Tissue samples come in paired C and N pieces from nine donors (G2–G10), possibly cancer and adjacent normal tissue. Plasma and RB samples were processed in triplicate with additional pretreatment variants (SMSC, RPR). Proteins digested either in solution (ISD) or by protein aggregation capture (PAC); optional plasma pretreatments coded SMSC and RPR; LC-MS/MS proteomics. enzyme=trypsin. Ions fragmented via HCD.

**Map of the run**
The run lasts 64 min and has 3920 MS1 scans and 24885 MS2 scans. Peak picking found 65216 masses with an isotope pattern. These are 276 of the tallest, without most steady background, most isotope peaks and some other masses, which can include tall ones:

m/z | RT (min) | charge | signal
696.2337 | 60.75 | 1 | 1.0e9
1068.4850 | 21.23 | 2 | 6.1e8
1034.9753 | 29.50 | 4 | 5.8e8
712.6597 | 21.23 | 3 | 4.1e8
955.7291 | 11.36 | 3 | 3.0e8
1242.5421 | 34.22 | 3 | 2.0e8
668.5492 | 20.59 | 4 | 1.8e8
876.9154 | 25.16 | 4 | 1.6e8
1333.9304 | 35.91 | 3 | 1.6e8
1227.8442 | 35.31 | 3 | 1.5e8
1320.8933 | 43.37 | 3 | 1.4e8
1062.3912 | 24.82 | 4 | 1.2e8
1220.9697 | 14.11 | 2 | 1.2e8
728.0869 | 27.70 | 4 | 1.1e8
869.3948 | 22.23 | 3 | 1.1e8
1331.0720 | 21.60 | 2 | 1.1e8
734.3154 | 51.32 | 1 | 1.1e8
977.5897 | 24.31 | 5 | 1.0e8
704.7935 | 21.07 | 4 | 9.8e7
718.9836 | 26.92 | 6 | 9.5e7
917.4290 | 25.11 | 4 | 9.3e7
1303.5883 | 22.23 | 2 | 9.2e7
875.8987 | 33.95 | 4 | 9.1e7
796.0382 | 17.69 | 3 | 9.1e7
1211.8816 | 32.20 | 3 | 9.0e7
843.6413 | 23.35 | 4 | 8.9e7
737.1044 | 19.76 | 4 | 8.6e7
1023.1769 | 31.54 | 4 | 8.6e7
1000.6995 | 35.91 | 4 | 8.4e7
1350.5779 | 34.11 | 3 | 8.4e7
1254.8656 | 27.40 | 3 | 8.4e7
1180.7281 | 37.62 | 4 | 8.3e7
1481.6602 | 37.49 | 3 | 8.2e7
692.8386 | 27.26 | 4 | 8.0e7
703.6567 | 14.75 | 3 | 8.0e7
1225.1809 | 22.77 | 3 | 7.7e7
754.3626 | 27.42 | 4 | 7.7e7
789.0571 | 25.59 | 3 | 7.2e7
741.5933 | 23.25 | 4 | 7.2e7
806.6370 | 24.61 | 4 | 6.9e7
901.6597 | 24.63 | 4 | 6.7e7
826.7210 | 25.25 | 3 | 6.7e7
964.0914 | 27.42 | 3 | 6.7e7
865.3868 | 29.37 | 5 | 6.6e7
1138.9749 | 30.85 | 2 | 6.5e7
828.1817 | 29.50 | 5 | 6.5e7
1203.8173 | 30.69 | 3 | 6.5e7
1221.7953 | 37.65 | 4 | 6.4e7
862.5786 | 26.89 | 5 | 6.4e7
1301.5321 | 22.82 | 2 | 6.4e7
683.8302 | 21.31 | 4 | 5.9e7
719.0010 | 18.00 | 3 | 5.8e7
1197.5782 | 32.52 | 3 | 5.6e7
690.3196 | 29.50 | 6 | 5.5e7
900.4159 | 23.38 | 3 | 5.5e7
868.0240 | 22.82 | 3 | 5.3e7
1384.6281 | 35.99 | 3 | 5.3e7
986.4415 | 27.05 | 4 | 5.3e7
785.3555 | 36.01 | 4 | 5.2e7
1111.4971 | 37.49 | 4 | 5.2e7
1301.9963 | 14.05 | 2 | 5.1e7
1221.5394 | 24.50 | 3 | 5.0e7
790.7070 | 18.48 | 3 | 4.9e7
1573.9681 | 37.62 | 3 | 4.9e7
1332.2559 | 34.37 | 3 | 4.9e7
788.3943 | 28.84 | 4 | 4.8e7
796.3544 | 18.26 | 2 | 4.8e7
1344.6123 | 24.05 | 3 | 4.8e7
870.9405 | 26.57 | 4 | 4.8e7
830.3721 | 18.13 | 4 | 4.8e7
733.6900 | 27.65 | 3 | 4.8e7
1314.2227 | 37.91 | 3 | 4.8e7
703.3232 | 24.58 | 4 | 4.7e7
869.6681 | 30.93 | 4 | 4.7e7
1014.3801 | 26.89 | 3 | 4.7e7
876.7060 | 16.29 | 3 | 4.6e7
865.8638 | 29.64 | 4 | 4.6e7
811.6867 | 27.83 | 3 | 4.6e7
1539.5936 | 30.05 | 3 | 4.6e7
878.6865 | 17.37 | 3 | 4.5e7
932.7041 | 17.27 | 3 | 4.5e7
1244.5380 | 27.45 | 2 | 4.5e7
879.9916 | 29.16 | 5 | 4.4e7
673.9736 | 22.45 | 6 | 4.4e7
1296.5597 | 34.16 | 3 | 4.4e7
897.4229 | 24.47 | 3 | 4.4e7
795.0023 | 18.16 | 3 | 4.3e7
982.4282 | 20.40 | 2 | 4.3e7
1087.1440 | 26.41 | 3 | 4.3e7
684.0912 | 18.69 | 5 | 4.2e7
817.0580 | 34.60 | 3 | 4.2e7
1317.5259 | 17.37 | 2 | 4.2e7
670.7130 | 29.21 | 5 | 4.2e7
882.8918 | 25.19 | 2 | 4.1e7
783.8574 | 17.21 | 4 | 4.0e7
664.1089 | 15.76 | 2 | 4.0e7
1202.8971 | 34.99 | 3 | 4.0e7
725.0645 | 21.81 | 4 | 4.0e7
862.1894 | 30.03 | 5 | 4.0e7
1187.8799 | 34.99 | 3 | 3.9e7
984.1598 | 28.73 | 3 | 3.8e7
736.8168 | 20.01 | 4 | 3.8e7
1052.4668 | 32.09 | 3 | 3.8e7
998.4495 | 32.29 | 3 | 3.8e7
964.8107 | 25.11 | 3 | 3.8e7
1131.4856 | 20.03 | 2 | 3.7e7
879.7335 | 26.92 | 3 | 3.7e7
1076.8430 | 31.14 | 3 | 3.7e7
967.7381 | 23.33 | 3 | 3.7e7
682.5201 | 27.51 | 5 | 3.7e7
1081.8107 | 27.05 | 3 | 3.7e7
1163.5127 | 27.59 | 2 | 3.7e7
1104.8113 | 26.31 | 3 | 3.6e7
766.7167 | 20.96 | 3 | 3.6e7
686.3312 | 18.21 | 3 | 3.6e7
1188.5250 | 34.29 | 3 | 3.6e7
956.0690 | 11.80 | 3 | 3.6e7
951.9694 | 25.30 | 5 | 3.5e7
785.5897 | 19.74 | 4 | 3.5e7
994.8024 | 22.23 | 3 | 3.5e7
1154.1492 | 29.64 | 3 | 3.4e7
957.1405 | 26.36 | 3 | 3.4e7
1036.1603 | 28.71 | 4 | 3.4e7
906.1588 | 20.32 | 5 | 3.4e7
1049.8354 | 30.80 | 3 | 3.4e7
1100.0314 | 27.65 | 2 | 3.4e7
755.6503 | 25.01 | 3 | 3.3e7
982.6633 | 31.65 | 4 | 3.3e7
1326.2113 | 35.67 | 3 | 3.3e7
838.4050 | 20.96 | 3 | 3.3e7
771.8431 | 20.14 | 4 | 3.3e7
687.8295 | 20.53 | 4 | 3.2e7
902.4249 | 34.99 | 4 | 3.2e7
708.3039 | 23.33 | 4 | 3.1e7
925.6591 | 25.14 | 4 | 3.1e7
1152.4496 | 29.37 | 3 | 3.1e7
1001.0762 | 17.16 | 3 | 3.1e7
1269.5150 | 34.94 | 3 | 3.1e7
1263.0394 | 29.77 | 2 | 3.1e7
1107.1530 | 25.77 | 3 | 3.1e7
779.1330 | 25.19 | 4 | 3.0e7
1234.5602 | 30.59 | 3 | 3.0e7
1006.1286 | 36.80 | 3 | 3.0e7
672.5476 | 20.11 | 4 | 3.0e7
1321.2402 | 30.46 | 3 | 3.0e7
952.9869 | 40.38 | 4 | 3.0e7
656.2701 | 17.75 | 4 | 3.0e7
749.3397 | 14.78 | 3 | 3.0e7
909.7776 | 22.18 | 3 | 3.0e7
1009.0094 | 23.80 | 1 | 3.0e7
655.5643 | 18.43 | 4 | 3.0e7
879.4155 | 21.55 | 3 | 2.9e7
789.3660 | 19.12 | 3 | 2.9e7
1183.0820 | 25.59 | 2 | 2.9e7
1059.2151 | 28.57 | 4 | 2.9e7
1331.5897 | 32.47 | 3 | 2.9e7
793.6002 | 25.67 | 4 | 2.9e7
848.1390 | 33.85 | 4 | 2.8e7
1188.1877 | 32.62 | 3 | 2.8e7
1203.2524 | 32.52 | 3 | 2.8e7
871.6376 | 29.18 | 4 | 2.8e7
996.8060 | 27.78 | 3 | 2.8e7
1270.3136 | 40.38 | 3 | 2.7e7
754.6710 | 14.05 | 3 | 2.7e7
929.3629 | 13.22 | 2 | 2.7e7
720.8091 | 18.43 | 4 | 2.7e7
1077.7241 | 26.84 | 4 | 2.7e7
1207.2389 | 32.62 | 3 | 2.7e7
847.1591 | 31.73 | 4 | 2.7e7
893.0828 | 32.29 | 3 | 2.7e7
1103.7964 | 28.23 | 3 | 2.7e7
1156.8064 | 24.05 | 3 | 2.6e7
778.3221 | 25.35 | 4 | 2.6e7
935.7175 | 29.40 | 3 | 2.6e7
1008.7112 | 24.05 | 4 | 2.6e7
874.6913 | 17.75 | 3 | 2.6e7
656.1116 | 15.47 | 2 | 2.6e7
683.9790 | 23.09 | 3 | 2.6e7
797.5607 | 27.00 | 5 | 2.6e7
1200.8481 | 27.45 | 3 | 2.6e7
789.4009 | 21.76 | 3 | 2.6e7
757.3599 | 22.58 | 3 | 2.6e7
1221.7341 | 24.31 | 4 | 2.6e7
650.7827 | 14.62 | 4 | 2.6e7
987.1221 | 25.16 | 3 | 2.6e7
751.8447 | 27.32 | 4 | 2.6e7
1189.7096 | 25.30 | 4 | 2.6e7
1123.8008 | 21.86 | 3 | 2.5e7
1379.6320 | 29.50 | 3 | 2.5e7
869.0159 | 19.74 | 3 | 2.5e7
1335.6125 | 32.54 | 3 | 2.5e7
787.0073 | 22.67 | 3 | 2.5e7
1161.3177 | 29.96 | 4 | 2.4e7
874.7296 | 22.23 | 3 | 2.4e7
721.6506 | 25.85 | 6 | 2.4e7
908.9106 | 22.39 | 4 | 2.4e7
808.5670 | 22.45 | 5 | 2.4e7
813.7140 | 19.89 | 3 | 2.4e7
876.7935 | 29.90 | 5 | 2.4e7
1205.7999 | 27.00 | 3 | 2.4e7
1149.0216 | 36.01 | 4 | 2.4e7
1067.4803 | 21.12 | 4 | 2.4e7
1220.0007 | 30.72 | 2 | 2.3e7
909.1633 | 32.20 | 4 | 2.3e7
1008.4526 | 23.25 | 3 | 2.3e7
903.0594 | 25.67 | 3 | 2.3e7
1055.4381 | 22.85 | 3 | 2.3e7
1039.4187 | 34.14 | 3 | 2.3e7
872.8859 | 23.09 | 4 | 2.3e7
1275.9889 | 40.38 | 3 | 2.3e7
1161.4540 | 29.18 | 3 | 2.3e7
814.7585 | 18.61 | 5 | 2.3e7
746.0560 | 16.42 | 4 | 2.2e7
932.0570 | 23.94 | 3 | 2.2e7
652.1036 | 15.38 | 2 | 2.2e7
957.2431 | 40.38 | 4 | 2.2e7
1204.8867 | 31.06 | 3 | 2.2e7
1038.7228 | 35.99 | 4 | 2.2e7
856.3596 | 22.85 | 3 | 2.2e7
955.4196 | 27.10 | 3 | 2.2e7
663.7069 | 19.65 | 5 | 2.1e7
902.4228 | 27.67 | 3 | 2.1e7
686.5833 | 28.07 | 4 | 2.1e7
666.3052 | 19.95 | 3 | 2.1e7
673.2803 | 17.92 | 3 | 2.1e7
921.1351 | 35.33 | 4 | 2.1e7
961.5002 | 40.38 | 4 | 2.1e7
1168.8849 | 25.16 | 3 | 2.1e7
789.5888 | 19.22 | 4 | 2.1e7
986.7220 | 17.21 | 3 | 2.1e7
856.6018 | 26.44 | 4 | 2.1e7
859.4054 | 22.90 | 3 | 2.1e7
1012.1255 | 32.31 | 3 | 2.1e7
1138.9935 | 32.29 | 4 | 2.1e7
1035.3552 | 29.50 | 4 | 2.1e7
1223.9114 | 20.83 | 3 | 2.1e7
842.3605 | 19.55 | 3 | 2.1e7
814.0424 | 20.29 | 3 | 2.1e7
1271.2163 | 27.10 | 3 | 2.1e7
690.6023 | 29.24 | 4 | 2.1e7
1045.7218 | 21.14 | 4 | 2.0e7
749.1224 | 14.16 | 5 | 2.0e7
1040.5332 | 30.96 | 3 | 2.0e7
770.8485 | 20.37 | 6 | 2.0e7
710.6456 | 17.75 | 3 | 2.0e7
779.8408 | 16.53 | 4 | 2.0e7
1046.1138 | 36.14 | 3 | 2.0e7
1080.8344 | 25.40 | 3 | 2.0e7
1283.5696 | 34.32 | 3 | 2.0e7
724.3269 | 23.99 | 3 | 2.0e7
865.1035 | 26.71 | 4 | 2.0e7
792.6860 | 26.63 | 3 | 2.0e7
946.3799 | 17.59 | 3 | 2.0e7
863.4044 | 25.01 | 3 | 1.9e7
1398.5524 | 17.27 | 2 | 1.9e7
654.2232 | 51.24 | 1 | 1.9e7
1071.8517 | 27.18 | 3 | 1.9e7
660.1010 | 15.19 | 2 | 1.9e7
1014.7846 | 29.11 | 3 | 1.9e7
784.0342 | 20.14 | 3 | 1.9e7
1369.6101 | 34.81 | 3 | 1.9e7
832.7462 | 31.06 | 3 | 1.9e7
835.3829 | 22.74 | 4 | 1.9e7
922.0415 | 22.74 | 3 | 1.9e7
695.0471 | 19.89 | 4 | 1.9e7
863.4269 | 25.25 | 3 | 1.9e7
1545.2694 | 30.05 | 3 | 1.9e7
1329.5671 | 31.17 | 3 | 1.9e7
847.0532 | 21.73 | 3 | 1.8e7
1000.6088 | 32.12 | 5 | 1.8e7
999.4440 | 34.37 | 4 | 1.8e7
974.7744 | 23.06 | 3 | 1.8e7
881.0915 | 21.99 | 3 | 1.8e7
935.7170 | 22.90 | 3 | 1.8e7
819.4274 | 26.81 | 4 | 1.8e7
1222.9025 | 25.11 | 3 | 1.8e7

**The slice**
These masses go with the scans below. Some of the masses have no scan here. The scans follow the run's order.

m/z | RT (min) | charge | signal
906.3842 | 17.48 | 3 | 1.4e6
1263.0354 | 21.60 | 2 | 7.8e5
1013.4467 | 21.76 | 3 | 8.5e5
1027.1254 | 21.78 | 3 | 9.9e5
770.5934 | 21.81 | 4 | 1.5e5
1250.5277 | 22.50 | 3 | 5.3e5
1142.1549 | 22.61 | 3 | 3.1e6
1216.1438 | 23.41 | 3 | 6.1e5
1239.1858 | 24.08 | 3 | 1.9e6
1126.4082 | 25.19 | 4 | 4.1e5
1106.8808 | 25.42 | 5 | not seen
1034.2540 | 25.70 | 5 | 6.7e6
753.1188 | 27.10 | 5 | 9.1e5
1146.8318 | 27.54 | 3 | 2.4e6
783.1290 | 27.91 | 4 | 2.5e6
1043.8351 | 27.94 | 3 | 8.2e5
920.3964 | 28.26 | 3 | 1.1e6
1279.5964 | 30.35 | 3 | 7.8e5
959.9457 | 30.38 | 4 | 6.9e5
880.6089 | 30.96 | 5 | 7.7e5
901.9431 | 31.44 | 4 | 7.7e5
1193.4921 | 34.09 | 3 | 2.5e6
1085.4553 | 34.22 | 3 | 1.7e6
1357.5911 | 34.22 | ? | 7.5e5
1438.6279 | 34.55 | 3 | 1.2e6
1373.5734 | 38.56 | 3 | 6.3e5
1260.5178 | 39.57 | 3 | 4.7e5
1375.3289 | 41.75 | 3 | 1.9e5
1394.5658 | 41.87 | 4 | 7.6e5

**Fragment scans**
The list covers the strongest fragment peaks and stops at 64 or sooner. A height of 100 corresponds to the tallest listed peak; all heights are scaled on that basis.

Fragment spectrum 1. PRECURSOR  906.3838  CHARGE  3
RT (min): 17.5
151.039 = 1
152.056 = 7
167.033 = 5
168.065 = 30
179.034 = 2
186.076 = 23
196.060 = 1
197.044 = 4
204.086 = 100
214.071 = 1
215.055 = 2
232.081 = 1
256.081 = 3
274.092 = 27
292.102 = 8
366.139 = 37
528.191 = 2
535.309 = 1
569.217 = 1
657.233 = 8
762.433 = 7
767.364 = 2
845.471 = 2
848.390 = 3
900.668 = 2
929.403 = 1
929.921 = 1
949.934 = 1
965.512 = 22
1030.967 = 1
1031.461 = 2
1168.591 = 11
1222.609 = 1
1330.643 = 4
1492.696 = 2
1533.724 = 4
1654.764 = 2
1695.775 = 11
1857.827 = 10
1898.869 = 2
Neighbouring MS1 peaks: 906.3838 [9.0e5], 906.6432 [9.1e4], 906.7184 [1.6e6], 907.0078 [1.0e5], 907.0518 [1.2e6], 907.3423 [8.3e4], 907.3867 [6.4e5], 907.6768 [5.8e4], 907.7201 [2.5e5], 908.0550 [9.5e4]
Sequence: no peptide assigned

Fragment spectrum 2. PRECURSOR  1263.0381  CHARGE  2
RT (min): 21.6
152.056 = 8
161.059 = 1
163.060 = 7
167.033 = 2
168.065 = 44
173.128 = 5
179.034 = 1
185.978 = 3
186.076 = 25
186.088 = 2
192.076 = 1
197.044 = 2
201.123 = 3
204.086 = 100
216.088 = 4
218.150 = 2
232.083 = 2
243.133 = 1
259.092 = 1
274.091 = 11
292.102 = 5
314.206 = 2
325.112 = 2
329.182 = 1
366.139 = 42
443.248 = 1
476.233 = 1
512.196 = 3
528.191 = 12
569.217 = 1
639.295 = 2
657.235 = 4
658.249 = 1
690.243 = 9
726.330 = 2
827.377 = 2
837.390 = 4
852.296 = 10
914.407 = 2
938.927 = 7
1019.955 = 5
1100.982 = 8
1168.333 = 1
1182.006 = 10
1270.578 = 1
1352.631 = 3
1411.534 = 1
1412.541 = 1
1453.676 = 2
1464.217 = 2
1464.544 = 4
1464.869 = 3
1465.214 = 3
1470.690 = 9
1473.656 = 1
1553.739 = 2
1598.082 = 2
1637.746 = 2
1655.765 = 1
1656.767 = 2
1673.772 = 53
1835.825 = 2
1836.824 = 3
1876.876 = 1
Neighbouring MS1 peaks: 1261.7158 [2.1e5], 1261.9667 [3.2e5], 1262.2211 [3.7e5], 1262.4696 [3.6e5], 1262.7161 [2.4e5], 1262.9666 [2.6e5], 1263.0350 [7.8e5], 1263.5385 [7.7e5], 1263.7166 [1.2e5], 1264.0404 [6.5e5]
Sequence: TVLENSTSYEEAK with an N-glycan of about 1054 Da, composition not settled (very likely)
Fragment ions:
ion	m/z
y2+	218.15
y4+	476.23
y5+	639.30
y6+	726.33
y7+	827.38
y8+	914.41
y11+	1270.58
b2+	201.12
b3+	314.21
b4+	443.25
y3-H2O+	329.18
a2+	173.13
oxonium HexNAc-2H2O	168.07
oxonium HexNAc-H2O	186.08
oxonium HexNAc	204.09
oxonium HexHexNAc	366.14
oxonium Hex2HexNAc	528.19
Y1++	837.39
Y2++	938.93
Y3++	1019.96
Y4++	1100.98
Y5++	1182.01
Y0+	1470.69
Y1+	1673.77
int. LE	243.13
int. EE	259.09

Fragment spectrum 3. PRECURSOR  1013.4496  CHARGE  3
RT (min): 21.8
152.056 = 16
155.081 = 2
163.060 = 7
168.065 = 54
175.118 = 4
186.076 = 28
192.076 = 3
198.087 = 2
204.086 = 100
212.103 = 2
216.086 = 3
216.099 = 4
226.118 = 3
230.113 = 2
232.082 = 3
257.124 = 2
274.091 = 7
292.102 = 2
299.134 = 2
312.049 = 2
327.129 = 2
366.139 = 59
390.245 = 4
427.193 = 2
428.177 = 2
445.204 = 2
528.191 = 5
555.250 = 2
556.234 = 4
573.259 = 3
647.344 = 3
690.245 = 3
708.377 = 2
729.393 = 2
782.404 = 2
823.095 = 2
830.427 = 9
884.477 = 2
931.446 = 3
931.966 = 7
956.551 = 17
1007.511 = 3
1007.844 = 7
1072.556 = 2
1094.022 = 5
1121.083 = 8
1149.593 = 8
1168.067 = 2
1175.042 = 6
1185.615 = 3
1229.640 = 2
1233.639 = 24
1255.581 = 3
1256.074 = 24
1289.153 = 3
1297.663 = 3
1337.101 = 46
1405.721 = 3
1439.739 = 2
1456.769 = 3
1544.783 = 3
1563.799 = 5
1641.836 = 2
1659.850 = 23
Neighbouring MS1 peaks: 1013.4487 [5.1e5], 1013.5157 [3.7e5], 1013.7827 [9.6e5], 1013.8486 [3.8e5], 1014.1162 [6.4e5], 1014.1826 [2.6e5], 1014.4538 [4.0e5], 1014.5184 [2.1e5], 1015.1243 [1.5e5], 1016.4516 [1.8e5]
Sequence: LNGTDPIVAADSKR carrying about 1582 Da of N-glycan of unsettled composition (very likely)
Fragment ions:
ion	m/z
y1+	175.12
y3+	390.25
y6+	647.34
y9+	956.55
y12+	1229.64
y7-NH3+	729.39
oxonium HexNAc-2H2O	168.07
oxonium HexNAc-H2O	186.08
oxonium HexNAc	204.09
oxonium HexHexNAc	366.14
oxonium Hex2HexNAc	528.19
Y1++	830.43
Y2++	931.97
Y4++	1094.02
Y5++	1175.04
Y0+	1456.77
Y1+	1659.85

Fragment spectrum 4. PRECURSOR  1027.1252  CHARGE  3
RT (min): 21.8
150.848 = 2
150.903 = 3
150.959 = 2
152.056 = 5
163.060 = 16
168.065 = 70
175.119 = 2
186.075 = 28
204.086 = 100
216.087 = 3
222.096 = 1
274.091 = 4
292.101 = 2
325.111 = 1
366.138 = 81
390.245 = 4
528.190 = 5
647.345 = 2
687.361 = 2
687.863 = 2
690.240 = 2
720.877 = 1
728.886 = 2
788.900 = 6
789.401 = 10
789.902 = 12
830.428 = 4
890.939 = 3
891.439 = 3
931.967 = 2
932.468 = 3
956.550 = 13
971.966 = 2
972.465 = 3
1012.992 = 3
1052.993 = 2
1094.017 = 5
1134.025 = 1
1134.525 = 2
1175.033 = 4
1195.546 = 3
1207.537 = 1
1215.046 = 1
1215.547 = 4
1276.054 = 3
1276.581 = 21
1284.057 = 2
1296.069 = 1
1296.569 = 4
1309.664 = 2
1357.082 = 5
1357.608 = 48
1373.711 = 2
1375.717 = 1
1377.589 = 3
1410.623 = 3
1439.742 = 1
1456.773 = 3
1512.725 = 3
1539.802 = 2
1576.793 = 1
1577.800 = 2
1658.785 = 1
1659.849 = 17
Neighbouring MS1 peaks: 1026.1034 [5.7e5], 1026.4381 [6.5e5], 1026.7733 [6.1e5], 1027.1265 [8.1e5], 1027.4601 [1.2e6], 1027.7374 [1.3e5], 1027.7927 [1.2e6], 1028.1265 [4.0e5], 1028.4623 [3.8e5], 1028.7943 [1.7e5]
Sequence: LNGTDPIVAADSKR, glycosylated (about 1623 Da of glycan, composition uncertain) (very likely)
Fragment ions:
ion	m/z
y1+	175.12
y3+	390.25
y6+	647.35
y9+	956.55
oxonium HexNAc-2H2O	168.07
oxonium HexNAc-H2O	186.08
oxonium HexNAc	204.09
oxonium HexHexNAc	366.14
oxonium Hex2HexNAc	528.19
Y0++	728.89
Y1++	830.43
Y2++	931.97
Y3++	1012.99
Y4++	1094.02
Y5++	1175.03
Y0+	1456.77
Y1+	1659.85
Y2++ isotope	932.47

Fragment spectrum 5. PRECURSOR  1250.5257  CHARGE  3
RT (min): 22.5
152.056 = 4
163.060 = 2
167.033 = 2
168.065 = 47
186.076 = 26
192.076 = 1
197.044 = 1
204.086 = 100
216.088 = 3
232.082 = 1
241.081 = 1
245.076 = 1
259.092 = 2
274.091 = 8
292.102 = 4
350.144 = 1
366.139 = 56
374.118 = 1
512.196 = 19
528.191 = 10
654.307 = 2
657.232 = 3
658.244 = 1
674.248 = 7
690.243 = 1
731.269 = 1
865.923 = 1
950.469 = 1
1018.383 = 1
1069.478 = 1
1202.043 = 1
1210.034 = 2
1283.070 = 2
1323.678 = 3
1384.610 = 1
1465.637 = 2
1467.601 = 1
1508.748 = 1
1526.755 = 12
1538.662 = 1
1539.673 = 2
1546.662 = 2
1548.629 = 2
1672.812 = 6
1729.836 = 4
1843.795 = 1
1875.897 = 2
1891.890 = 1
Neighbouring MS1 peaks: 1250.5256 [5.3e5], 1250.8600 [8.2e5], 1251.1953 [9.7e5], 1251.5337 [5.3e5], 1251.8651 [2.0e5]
Sequence: unidentified

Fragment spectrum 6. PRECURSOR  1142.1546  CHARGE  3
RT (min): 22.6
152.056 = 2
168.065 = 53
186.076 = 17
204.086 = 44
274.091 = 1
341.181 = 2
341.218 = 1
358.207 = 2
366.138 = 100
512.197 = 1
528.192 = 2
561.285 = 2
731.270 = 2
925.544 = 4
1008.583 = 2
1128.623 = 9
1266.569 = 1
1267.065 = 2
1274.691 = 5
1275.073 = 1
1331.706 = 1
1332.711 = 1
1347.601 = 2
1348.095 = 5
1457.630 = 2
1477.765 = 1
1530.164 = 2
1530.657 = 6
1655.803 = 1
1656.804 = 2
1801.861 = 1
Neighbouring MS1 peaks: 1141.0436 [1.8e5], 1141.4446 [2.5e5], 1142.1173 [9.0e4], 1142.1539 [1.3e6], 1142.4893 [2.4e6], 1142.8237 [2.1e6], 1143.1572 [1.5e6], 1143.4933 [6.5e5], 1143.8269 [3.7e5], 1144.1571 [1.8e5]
Sequence: LLNINPN[Glycan:HexNAc6Hex7Fuc1]K (very likely)
Fragment ions:
ion	m/z
y3+	358.21
b3+	341.22
y3-NH3+	341.18
oxonium HexNAc-2H2O	168.07
oxonium HexNAc-H2O	186.08
oxonium HexNAc	204.09
oxonium HexHexNAc	366.14
oxonium HexHexNAcFuc	512.20
oxonium Hex2HexNAc	528.19
Y0+	925.54
Y1+	1128.62
Y1+Fuc+	1274.69
Y2+	1331.71
Y2+Fuc+	1477.77
Y4+	1655.80
Y2+ isotope	1332.71
Y4+ isotope	1656.80

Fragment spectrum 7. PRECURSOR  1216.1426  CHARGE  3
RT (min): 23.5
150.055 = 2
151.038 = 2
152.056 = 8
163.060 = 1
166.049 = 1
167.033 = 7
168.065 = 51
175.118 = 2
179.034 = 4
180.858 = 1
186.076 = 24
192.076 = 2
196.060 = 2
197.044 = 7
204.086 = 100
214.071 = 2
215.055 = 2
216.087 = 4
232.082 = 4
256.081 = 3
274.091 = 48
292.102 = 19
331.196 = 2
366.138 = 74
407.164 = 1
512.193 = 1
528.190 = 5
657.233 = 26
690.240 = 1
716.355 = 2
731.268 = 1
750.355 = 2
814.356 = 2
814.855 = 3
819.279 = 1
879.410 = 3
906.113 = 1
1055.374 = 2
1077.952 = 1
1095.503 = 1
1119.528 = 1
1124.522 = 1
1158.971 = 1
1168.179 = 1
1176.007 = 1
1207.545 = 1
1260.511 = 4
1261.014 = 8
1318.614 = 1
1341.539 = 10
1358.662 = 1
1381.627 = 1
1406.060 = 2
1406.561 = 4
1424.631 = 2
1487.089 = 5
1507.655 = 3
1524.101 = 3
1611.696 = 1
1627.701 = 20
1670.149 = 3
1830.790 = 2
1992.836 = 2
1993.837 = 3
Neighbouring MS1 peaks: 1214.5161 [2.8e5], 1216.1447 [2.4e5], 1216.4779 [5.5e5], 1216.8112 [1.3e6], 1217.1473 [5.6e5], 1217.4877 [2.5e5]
Sequence: no confident match

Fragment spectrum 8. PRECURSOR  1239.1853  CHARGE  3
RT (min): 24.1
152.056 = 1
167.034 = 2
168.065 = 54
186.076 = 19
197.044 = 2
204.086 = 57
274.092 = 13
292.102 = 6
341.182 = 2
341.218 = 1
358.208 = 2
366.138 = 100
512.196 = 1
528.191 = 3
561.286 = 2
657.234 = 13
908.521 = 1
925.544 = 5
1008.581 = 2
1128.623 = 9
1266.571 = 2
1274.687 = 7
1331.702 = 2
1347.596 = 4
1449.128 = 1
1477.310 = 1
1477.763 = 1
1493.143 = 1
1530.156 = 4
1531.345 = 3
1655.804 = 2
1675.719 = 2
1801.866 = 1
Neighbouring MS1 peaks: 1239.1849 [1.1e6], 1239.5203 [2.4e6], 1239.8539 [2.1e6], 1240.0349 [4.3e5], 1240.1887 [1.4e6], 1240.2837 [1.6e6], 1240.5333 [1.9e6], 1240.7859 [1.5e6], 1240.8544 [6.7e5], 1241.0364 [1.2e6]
Sequence: LLNINPN[Glycan:HexNAc6Hex7Fuc1NeuAc1]K (very likely)
Fragment ions:
ion	m/z
y3+	358.21
b3+	341.22
y3-NH3+	341.18
oxonium HexNAc-2H2O	168.07
oxonium HexNAc-H2O	186.08
oxonium HexNAc	204.09
oxonium NeuAc-H2O	274.09
oxonium NeuAc	292.10
oxonium HexHexNAc	366.14
oxonium HexHexNAcFuc	512.20
oxonium Hex2HexNAc	528.19
oxonium HexHexNAcNeuAc	657.23
Y0+	925.54
Y1+	1128.62
Y1+Fuc+	1274.69
Y2+	1331.70
Y2+Fuc+	1477.76
Y4+	1655.80

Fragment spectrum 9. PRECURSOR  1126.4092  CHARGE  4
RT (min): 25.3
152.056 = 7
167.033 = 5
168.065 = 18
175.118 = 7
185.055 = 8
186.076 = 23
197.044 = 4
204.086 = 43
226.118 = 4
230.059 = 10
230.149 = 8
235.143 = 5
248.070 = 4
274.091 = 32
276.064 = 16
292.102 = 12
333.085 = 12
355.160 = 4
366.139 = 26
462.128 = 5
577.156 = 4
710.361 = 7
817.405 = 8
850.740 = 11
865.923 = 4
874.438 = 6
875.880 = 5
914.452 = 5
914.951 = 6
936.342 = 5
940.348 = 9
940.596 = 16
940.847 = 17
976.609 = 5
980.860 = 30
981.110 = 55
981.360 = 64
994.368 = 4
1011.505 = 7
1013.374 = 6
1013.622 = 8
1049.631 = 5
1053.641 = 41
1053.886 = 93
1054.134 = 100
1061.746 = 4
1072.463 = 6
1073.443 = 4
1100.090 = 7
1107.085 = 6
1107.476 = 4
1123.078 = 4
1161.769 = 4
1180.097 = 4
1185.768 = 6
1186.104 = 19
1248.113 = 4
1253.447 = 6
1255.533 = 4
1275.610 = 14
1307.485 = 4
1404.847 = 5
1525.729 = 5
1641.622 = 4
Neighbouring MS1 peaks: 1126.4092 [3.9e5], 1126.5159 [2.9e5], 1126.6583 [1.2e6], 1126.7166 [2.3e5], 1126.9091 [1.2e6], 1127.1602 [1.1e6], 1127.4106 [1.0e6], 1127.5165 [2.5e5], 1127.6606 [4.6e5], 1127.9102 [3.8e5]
Sequence: unassigned

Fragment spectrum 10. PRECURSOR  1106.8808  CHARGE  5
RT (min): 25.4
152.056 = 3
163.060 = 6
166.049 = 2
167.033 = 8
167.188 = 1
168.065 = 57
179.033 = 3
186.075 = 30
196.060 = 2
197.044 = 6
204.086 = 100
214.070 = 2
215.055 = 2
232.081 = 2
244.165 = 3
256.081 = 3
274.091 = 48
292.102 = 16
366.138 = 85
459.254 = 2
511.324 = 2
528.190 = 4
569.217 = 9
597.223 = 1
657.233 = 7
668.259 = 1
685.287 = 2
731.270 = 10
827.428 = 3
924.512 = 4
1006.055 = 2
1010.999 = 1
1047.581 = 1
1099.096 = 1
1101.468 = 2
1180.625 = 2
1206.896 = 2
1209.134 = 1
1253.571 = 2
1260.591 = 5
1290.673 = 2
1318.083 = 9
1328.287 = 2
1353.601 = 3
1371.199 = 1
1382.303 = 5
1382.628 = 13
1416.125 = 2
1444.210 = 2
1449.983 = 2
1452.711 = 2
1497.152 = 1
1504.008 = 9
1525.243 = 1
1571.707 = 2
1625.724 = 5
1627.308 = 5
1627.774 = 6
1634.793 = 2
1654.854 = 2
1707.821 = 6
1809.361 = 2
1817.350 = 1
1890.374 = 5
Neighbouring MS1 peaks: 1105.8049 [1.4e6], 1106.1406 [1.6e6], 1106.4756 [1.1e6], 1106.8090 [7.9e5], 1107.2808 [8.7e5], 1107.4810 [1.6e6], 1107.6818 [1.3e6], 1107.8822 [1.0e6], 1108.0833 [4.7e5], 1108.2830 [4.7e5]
Sequence: no confident match

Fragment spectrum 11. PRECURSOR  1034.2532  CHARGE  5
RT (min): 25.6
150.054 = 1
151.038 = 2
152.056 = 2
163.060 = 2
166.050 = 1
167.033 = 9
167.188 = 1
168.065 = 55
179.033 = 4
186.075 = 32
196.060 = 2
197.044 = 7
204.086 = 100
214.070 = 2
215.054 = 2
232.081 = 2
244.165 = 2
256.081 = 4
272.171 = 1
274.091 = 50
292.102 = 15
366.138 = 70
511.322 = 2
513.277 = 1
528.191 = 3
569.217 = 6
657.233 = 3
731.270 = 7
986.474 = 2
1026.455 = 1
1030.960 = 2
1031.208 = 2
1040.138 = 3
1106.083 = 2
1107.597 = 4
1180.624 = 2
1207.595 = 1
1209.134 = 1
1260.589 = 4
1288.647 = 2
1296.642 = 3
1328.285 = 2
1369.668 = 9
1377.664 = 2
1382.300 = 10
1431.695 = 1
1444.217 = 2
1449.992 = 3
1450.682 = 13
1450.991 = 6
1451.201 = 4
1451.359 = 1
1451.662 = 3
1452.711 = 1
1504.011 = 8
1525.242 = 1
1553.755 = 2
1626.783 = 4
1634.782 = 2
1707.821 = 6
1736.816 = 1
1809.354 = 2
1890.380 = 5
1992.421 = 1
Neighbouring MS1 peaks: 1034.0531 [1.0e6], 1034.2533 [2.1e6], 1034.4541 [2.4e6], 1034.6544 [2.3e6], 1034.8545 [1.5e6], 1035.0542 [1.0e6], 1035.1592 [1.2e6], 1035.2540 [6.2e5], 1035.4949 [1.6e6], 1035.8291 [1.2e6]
Sequence: no confident match

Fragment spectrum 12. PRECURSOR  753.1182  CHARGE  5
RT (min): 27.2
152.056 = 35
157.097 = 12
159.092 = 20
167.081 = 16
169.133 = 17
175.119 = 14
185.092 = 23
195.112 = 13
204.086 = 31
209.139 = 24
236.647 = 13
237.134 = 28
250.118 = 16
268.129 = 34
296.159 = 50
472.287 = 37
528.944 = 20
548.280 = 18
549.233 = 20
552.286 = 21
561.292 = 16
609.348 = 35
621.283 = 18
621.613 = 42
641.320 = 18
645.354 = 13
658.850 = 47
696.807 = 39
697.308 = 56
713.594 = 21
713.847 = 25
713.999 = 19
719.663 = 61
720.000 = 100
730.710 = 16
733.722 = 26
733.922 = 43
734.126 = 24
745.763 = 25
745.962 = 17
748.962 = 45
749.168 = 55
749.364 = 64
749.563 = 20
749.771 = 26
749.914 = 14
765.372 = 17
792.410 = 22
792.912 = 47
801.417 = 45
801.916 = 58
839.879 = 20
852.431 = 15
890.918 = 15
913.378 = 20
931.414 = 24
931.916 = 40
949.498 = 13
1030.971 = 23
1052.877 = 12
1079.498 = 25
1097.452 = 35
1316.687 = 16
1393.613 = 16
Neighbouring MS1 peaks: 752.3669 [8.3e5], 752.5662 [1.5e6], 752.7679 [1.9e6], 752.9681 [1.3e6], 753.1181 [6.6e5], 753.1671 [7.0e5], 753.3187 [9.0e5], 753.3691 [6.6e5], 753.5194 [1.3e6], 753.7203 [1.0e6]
Sequence: no confident match

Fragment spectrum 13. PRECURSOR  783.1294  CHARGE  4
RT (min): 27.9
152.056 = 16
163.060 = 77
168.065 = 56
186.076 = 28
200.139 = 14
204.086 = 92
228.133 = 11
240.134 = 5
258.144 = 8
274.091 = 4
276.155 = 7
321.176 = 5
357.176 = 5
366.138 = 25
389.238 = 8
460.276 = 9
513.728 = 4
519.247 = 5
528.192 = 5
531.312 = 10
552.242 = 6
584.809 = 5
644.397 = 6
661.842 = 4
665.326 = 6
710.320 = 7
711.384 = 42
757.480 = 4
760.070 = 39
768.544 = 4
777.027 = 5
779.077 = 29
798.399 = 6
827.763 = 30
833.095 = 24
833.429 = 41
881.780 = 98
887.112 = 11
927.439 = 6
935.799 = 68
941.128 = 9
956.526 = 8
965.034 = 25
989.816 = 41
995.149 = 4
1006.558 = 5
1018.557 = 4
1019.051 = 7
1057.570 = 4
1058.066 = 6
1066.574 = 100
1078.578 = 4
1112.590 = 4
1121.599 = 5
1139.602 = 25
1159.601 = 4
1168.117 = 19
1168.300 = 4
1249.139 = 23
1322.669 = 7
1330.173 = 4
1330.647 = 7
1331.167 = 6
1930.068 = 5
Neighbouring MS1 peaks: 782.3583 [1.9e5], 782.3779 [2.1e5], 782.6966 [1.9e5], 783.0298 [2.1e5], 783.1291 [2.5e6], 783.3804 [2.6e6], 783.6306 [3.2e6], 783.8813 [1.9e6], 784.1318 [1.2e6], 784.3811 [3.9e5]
Sequence: NLEKN[Glycan:HexNAc2Hex4Fuc1]STKQEILAALEK (very likely)
Fragment ions:
ion	m/z
y2+	276.16
y3+	389.24
y4+	460.28
y5+	531.31
y6+	644.40
y7+	757.48
b2+	228.13
b3+	357.18
y2-H2O+	258.14
a2+	200.14
oxonium HexNAc-2H2O	168.07
oxonium HexNAc-H2O	186.08
oxonium HexNAc	204.09
oxonium HexHexNAc	366.14
oxonium Hex2HexNAc	528.19
Y1+++	711.38
Y1+Fuc+++	760.07
Y2+++	779.08
Y2+Fuc+++	827.76
Y3+++	833.10
Y4+++	887.11
Y5+++	941.13
Y0++	965.03
Y1++	1066.57
Y1+Fuc++	1139.60
Y2++	1168.12
Y3++	1249.14
Y4++	1330.17
Y3+++ isotope	833.43

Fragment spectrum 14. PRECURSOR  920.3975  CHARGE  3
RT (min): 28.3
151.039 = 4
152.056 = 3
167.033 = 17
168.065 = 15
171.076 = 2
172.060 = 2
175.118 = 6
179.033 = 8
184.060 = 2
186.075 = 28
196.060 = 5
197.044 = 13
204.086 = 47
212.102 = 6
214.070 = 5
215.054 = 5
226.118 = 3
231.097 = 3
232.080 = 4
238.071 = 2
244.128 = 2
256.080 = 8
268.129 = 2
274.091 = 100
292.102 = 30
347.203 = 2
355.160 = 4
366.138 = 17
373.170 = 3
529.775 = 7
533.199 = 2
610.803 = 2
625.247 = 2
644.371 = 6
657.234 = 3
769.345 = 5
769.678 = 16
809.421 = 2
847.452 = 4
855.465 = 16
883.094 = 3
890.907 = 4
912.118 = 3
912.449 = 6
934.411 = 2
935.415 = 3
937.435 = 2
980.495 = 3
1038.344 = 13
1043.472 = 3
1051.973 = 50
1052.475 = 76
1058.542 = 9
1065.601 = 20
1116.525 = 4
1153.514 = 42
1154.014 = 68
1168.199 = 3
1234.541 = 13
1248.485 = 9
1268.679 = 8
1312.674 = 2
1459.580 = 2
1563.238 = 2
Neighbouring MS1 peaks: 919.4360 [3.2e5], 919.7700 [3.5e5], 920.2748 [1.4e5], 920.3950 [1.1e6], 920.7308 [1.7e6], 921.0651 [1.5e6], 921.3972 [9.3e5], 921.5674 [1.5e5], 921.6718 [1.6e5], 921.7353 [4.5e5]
Sequence: DKEC[Carbamidomethyl]TEC[Carbamidomethyl]DPLPNPSLTAR + O-linked sugar of composition HexNAc1Hex1NeuAc1 (+656.228 Da) (site open) (very likely)
Fragment ions:
ion	m/z
y1+	175.12
y3+	347.20
y6+	644.37
y8+	855.47
y10+	1065.60
b2+	244.13
b3+	373.17
b4+	533.20
b8+	1038.34
b10+	1248.49
b12+	1459.58
b2-H2O+	226.12
b3-H2O+	355.16
oxonium HexNAc-2H2O	168.07
oxonium HexNAc-H2O	186.08
oxonium HexNAc	204.09
oxonium NeuAc-H2O	274.09
oxonium NeuAc	292.10
oxonium HexHexNAc	366.14
oxonium HexHexNAcNeuAc	657.23
Y1+++	769.35
Y0++	1051.97
Y1++	1153.51
int. PN	212.10
int. TE	231.10
Y0++ isotope	1052.48
Y1++ isotope	1154.01

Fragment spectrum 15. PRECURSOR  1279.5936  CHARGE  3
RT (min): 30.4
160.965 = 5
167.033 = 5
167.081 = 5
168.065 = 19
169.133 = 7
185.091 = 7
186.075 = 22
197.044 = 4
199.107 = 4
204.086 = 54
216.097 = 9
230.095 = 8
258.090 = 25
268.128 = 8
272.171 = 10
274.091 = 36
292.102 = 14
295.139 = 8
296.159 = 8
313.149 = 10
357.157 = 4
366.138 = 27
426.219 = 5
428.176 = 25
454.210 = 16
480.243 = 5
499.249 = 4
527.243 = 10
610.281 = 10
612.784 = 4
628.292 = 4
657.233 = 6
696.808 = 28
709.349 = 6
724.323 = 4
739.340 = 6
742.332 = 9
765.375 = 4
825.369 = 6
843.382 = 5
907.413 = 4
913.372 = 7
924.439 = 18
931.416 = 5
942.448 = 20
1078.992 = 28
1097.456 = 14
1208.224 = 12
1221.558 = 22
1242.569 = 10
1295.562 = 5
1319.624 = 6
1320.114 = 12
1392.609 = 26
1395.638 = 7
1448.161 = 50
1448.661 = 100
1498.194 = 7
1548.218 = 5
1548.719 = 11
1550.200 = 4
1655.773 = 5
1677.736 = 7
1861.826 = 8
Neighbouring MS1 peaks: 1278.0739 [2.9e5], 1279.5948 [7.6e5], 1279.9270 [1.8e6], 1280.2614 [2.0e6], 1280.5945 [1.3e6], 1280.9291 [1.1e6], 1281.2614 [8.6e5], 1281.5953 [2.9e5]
Sequence: TNPSQDVTVPC[Carbamidomethyl]PVPSTPPTPSPSTPPTPSPSC[Carbamidomethyl]C[Carbamidomethyl]HPR (very likely)
Fragment ions:
ion	m/z
y2+	272.17
y7+	913.37
y9+	1097.46
y11+	1295.56
y12+	1392.61
y12++	696.81
y15+	1677.74
y17+	1861.83
y17++	931.42
y20++	1078.99
y23++	1221.56
y25++	1319.62
y27++	1448.16
y29++	1548.22
b2+	216.10
b3+	313.15
b7+	742.33
b8+	843.38
b9+	942.45
b3-H2O+	295.14
b7-H2O+	724.32
b8-H2O+	825.37
b9-H2O+	924.44
int. TPP	296.16
int. VPC[Carbamidomethyl]	357.16
int. PSQD	428.18
int. VPC[Carbamidomethyl]P	454.21
int. PSTPP	480.24
int. PSQDV	527.24
int. PSQDVT	628.29
y27++ isotope	1448.66
y29++ isotope	1548.72

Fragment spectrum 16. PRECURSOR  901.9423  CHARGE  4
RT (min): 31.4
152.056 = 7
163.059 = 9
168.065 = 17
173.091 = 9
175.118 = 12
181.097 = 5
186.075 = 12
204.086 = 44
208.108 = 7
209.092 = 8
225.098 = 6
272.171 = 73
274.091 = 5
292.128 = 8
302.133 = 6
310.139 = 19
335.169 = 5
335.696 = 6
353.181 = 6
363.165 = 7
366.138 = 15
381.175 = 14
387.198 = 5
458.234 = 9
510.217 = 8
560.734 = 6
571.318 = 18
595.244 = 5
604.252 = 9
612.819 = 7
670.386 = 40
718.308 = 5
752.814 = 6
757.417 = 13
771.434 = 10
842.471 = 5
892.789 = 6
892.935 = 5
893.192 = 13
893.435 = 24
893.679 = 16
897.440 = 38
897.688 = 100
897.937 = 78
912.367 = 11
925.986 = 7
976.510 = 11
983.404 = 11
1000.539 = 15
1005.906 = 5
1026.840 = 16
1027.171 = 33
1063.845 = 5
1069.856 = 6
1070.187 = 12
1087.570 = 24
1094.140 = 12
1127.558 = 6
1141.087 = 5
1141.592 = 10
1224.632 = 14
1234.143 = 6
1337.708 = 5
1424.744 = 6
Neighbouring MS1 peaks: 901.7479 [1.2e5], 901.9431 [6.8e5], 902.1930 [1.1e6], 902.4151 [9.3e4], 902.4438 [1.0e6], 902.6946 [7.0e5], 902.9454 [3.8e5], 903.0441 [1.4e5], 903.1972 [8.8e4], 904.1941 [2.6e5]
Sequence: QPTAEGSGSDAHSVESLTAQNLSLHSGTATPPLTSR (very likely)
Fragment ions:
ion	m/z
y1+	175.12
y6+	670.39
y6++	335.70
y7+	771.43
y8+	842.47
y10+	1000.54
y11+	1087.57
y12+	1224.63
y12++	612.82
y13+	1337.71
y14+	1424.74
y18++	925.99
y19++	976.51
y22++	1141.09
y24++	1234.14
y31+++	1026.84
y32+++	1069.86
b2-H2O+	208.11
b2-NH3+	209.09
b3-NH3+	310.14
b4-NH3+	381.18
b5-NH3+	510.22
b10-H2O+	912.37
b11-H2O+	983.40
b12-H2O++	560.73
b13-H2O++	604.25
b15-H2O++	718.31
p-H2O++++	897.44
p-NH3++++	897.69
int. TA	173.09
int. HS	225.10
int. TAE	302.13
p-NH3++++ isotope	897.94
y31+++ isotope	1027.17
y32+++ isotope	1070.19
y22++ isotope	1141.59

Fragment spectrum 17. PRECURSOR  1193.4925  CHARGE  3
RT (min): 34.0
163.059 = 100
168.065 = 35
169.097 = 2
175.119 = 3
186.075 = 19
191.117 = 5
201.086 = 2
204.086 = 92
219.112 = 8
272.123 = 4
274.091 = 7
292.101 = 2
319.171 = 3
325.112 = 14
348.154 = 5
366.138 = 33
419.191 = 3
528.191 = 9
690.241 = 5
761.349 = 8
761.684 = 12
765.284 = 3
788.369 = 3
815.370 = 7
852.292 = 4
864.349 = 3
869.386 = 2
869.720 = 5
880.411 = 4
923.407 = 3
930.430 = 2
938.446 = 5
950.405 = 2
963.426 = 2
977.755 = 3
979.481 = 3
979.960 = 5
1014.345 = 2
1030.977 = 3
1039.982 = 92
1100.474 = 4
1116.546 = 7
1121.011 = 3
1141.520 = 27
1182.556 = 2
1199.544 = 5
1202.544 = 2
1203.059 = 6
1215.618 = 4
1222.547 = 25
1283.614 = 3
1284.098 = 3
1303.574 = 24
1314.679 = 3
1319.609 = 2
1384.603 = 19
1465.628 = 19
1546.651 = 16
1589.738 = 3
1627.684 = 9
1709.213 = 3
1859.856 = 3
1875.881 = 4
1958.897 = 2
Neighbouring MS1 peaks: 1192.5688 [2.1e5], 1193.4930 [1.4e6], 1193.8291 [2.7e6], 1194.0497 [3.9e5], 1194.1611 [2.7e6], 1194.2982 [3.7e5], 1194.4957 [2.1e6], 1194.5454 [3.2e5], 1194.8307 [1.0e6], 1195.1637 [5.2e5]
Sequence: FAEAAC[Carbamidomethyl]DVVHVMLNGSR, glycosylated (about 1703 Da of glycan, composition uncertain) (very likely)
Fragment ions:
ion	m/z
y1+	175.12
y3+	319.17
b2+	219.11
b3+	348.15
b4+	419.19
b7+	765.28
b8+	864.35
b9+	963.43
b10+	1100.47
b11+	1199.54
a2+	191.12
oxonium HexNAc-2H2O	168.07
oxonium HexNAc-H2O	186.08
oxonium HexNAc	204.09
oxonium HexHexNAc	366.14
oxonium Hex2HexNAc	528.19
Y2+++	761.35
Y3+++	815.37
Y4+++	869.39
Y5+++	923.41
Y0++	938.45
Y1++	1039.98
Y2++	1141.52
Y3++	1222.55
Y4++	1303.57
Y5++	1384.60
Y0+	1875.88
int. AE	201.09
int. AEA	272.12
Y2+++ isotope	761.68
Y4+++ isotope	869.72

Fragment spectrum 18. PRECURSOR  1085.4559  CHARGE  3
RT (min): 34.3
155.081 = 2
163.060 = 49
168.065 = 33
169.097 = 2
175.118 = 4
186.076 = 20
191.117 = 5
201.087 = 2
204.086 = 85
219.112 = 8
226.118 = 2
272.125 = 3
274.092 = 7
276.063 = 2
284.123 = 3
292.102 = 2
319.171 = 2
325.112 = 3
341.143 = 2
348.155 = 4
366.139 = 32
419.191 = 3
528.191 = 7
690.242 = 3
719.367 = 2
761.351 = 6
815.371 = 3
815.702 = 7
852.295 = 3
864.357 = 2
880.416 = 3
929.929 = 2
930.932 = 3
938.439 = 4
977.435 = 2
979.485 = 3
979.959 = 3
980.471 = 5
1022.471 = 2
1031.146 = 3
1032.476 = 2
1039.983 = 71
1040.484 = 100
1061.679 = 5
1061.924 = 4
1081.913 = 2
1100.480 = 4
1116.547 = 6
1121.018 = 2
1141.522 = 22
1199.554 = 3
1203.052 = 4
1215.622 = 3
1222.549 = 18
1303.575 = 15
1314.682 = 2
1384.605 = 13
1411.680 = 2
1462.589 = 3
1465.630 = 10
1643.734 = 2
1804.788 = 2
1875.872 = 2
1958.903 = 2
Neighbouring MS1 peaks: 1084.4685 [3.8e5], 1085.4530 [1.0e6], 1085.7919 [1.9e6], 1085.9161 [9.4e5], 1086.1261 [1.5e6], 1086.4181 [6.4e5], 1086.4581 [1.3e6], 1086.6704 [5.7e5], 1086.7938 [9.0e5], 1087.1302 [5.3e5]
Sequence: FAEAAC[Carbamidomethyl]DVVHVMLNGSR carrying about 1378 Da of N-glycan of unsettled composition (very likely)
Fragment ions:
ion	m/z
y1+	175.12
y3+	319.17
b2+	219.11
b3+	348.16
b4+	419.19
b8+	864.36
b10+	1100.48
b11+	1199.55
a2+	191.12
oxonium HexNAc-2H2O	168.07
oxonium HexNAc-H2O	186.08
oxonium HexNAc	204.09
oxonium HexHexNAc	366.14
oxonium Hex2HexNAc	528.19
Y2+++	761.35
Y3+++	815.37
Y0++	938.44
Y1++	1039.98
Y2++	1141.52
Y3++	1222.55
Y4++	1303.58
Y5++	1384.61
Y0+	1875.87
int. AE	201.09
int. AEA	272.13
int. C[Carbamidomethyl]D	276.06
Y3+++ isotope	815.70
Y1++ isotope	1040.48

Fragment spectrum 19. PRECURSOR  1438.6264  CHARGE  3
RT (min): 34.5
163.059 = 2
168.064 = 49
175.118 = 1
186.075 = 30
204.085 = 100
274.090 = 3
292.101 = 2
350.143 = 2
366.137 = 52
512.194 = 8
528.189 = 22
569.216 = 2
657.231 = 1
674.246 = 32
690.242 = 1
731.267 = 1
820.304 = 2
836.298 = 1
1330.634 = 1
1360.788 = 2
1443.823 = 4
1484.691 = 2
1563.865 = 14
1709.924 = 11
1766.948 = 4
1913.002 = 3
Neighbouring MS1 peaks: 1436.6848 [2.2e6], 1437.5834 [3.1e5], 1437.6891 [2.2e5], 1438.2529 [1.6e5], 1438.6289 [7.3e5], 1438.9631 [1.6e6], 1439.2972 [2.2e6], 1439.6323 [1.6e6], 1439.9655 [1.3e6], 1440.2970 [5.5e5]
Sequence: not identified

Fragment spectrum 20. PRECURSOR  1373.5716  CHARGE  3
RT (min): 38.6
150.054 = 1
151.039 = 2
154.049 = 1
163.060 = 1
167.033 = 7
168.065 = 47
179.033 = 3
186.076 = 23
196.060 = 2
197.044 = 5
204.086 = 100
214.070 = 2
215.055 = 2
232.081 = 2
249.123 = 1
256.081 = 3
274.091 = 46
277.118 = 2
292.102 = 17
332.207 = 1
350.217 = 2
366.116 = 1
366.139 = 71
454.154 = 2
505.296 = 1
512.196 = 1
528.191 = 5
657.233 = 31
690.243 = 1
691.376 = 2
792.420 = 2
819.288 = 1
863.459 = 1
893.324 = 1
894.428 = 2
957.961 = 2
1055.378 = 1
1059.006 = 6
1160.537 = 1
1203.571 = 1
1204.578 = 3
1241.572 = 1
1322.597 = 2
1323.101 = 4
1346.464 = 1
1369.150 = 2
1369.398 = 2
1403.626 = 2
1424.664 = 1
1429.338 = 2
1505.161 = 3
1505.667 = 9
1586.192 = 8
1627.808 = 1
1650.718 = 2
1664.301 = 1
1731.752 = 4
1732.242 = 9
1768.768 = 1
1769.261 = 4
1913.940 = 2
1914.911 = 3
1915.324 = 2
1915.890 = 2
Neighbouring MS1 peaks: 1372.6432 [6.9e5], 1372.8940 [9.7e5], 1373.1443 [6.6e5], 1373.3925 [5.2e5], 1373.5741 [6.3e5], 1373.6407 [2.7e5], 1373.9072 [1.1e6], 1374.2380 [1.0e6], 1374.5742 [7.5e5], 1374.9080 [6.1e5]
Sequence: FEVDSPVYNATWSASLK plus an N-glycan near 2205 Da; its composition is open (very likely)
Fragment ions:
ion	m/z
y5+	505.30
y6+	691.38
y7+	792.42
y8+	863.46
b2+	277.12
a2+	249.12
oxonium HexNAc-2H2O	168.07
oxonium HexNAc-H2O	186.08
oxonium HexNAc	204.09
oxonium NeuAc-H2O	274.09
oxonium NeuAc	292.10
oxonium HexHexNAc	366.14
oxonium Hex2HexNAc	528.19
oxonium HexHexNAcNeuAc	657.23
Y1++	1059.01
Y2++	1160.54
Y3++	1241.57
Y4++	1322.60
Y5++	1403.63
Y4++ isotope	1323.10

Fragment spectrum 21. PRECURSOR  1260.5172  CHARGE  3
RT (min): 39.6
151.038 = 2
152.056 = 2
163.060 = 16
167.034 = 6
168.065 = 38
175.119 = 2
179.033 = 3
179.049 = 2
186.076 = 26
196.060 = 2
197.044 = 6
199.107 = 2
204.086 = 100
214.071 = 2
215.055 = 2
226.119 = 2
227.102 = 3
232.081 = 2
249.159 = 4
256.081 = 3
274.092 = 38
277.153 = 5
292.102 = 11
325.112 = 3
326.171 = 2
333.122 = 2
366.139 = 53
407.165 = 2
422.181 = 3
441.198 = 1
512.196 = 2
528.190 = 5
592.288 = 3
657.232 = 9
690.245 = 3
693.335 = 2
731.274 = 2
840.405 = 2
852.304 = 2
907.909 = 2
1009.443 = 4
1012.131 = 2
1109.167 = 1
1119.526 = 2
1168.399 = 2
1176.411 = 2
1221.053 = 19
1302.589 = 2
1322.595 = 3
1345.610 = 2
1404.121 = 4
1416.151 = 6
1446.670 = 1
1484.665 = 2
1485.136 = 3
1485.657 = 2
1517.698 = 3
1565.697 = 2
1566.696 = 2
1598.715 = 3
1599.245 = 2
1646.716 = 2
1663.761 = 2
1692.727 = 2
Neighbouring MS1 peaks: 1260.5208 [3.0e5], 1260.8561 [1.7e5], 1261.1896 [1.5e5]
Sequence: YLFPEVDMTSTNFTGLSC[Carbamidomethyl]R with an N-glycan of about 1541 Da, composition not settled, taking the precursor as the M+1 isotope peak (very likely)
Fragment ions:
ion	m/z
y1+	175.12
y3+	422.18
y5+	592.29
y6+	693.34
y7+	840.41
y16++	907.91
b2+	277.15
b14+	1646.72
a2+	249.16
oxonium HexNAc-2H2O	168.07
oxonium HexNAc-H2O	186.08
oxonium HexNAc	204.09
oxonium HexHexNAc	366.14
oxonium Hex2HexNAc	528.19
Y0++	1119.53
Y1++	1221.05
Y2++	1322.60
Y4++	1484.67
int. PE-CO	199.11
int. PE	227.10
int. PEV	326.17
int. PEVD	441.20

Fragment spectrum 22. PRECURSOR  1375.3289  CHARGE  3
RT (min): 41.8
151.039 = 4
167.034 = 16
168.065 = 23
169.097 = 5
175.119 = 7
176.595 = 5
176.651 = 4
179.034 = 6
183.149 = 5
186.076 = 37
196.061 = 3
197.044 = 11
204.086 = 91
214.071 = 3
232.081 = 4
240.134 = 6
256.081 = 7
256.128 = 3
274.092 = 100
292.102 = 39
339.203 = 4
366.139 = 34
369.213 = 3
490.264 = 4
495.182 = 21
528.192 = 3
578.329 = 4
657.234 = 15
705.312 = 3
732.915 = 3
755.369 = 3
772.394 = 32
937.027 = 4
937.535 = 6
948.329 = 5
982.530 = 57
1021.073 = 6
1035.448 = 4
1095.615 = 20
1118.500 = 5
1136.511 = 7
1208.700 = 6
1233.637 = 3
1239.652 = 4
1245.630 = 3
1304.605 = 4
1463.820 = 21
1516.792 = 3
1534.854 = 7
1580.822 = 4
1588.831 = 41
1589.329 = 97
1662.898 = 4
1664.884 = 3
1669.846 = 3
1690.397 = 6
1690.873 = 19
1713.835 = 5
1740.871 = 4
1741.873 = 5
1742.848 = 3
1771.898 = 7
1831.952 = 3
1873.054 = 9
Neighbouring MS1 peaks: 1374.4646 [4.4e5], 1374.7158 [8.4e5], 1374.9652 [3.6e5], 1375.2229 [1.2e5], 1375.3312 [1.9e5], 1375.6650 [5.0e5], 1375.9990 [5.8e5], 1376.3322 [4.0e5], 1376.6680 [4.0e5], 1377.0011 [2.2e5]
Sequence: IEETTMTTQTPAPIQAPSAILPLPGQSVER with O-linked sugar of composition HexNAc1Hex1NeuAc2 (+947.323 Da) (unlocalised) (very likely)
Fragment ions:
ion	m/z
y1+	175.12
y4+	490.26
y7+	772.39
y9+	982.53
y10+	1095.62
y11+	1208.70
y14+	1463.82
y15+	1534.85
y18+	1873.05
y18++	937.03
y20++	1021.07
b6+	705.31
b10+	1136.51
b12+	1304.61
b16+	1713.84
y7-NH3+	755.37
b10-H2O+	1118.50
oxonium HexNAc-2H2O	168.07
oxonium HexNAc-H2O	186.08
oxonium HexNAc	204.09
oxonium NeuAc-H2O	274.09
oxonium NeuAc	292.10
oxonium HexHexNAc	366.14
oxonium HexHexNAcNeuAc	657.23
Y0++	1588.83
int. PA	169.10
int. APS	256.13
int. PIQ	339.20
int. PSAI	369.21
int. PAPIQA	578.33
y18++ isotope	937.54
Y0++ isotope	1589.33

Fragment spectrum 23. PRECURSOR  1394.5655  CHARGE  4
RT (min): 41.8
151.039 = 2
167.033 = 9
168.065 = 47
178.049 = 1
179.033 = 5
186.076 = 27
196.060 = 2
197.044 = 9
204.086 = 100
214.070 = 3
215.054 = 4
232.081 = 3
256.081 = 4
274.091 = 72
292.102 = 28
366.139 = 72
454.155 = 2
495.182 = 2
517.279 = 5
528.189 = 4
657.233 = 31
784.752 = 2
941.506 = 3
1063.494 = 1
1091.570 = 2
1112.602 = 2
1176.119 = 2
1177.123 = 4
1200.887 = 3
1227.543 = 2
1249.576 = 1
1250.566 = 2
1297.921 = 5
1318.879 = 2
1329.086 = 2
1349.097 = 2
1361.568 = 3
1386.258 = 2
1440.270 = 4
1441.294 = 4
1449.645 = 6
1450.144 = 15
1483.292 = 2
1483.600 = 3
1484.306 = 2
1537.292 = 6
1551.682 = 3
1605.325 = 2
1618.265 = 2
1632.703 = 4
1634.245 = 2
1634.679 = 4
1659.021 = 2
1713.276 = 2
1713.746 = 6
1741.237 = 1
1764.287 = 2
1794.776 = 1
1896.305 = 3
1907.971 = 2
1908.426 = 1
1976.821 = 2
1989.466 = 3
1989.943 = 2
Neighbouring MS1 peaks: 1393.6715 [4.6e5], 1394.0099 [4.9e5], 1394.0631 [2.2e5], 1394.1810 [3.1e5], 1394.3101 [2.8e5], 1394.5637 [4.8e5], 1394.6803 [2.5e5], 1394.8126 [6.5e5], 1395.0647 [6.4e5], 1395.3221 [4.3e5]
Sequence: none found

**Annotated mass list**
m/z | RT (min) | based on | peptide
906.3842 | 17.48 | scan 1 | unassigned
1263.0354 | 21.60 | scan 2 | TVLENSTSYEEAK with an N-glycan of about 1054 Da, composition not settled
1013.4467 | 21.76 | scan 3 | LNGTDPIVAADSKR plus an N-glycan near 1582 Da; its composition is open
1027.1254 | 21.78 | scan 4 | LNGTDPIVAADSKR, glycosylated (about 1623 Da of glycan, composition uncertain)
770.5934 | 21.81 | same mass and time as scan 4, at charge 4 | LNGTDPIVAADSKR, glycosylated (about 1623 Da of glycan, composition uncertain)
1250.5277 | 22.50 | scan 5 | unassigned
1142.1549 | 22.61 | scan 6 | LLNINPN[Glycan:HexNAc6Hex7Fuc1]K
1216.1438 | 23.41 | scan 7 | unassigned
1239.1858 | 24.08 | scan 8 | LLNINPN[Glycan:HexNAc6Hex7Fuc1NeuAc1]K
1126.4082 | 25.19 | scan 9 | unassigned
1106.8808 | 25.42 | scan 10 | unassigned
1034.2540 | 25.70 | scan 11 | unassigned
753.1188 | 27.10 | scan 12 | unassigned
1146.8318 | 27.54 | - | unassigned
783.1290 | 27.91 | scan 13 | NLEKN[Glycan:HexNAc2Hex4Fuc1]STKQEILAALEK
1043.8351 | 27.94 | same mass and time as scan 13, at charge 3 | NLEKN[Glycan:HexNAc2Hex4Fuc1]STKQEILAALEK
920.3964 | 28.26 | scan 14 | DKEC[Carbamidomethyl]TEC[Carbamidomethyl]DPLPNPSLTAR + O-linked sugar of composition HexNAc1Hex1NeuAc1 (+656.228 Da) (site open)
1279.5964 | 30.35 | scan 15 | TNPSQDVTVPC[Carbamidomethyl]PVPSTPPTPSPSTPPTPSPSC[Carbamidomethyl]C[Carbamidomethyl]HPR
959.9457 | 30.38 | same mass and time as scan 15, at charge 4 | TNPSQDVTVPC[Carbamidomethyl]PVPSTPPTPSPSTPPTPSPSC[Carbamidomethyl]C[Carbamidomethyl]HPR
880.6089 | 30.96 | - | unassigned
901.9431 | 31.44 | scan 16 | QPTAEGSGSDAHSVESLTAQNLSLHSGTATPPLTSR
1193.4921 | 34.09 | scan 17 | FAEAAC[Carbamidomethyl]DVVHVMLNGSR, glycosylated (about 1703 Da of glycan, composition uncertain)
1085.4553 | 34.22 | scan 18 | FAEAAC[Carbamidomethyl]DVVHVMLNGSR carrying about 1378 Da of N-glycan of unsettled composition
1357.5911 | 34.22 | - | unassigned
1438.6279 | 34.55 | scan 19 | unassigned
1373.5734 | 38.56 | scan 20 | FEVDSPVYNATWSASLK, glycosylated (about 2205 Da of glycan, composition uncertain)
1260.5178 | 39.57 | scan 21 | YLFPEVDMTSTNFTGLSC[Carbamidomethyl]R plus an N-glycan near 1541 Da; its composition is open, taking the precursor as the M+1 isotope peak
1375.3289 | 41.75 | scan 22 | IEETTMTTQTPAPIQAPSAILPLPGQSVER plus O-linked sugar of composition HexNAc1Hex1NeuAc2 (+947.323 Da), site not determined
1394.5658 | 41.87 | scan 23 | unassigned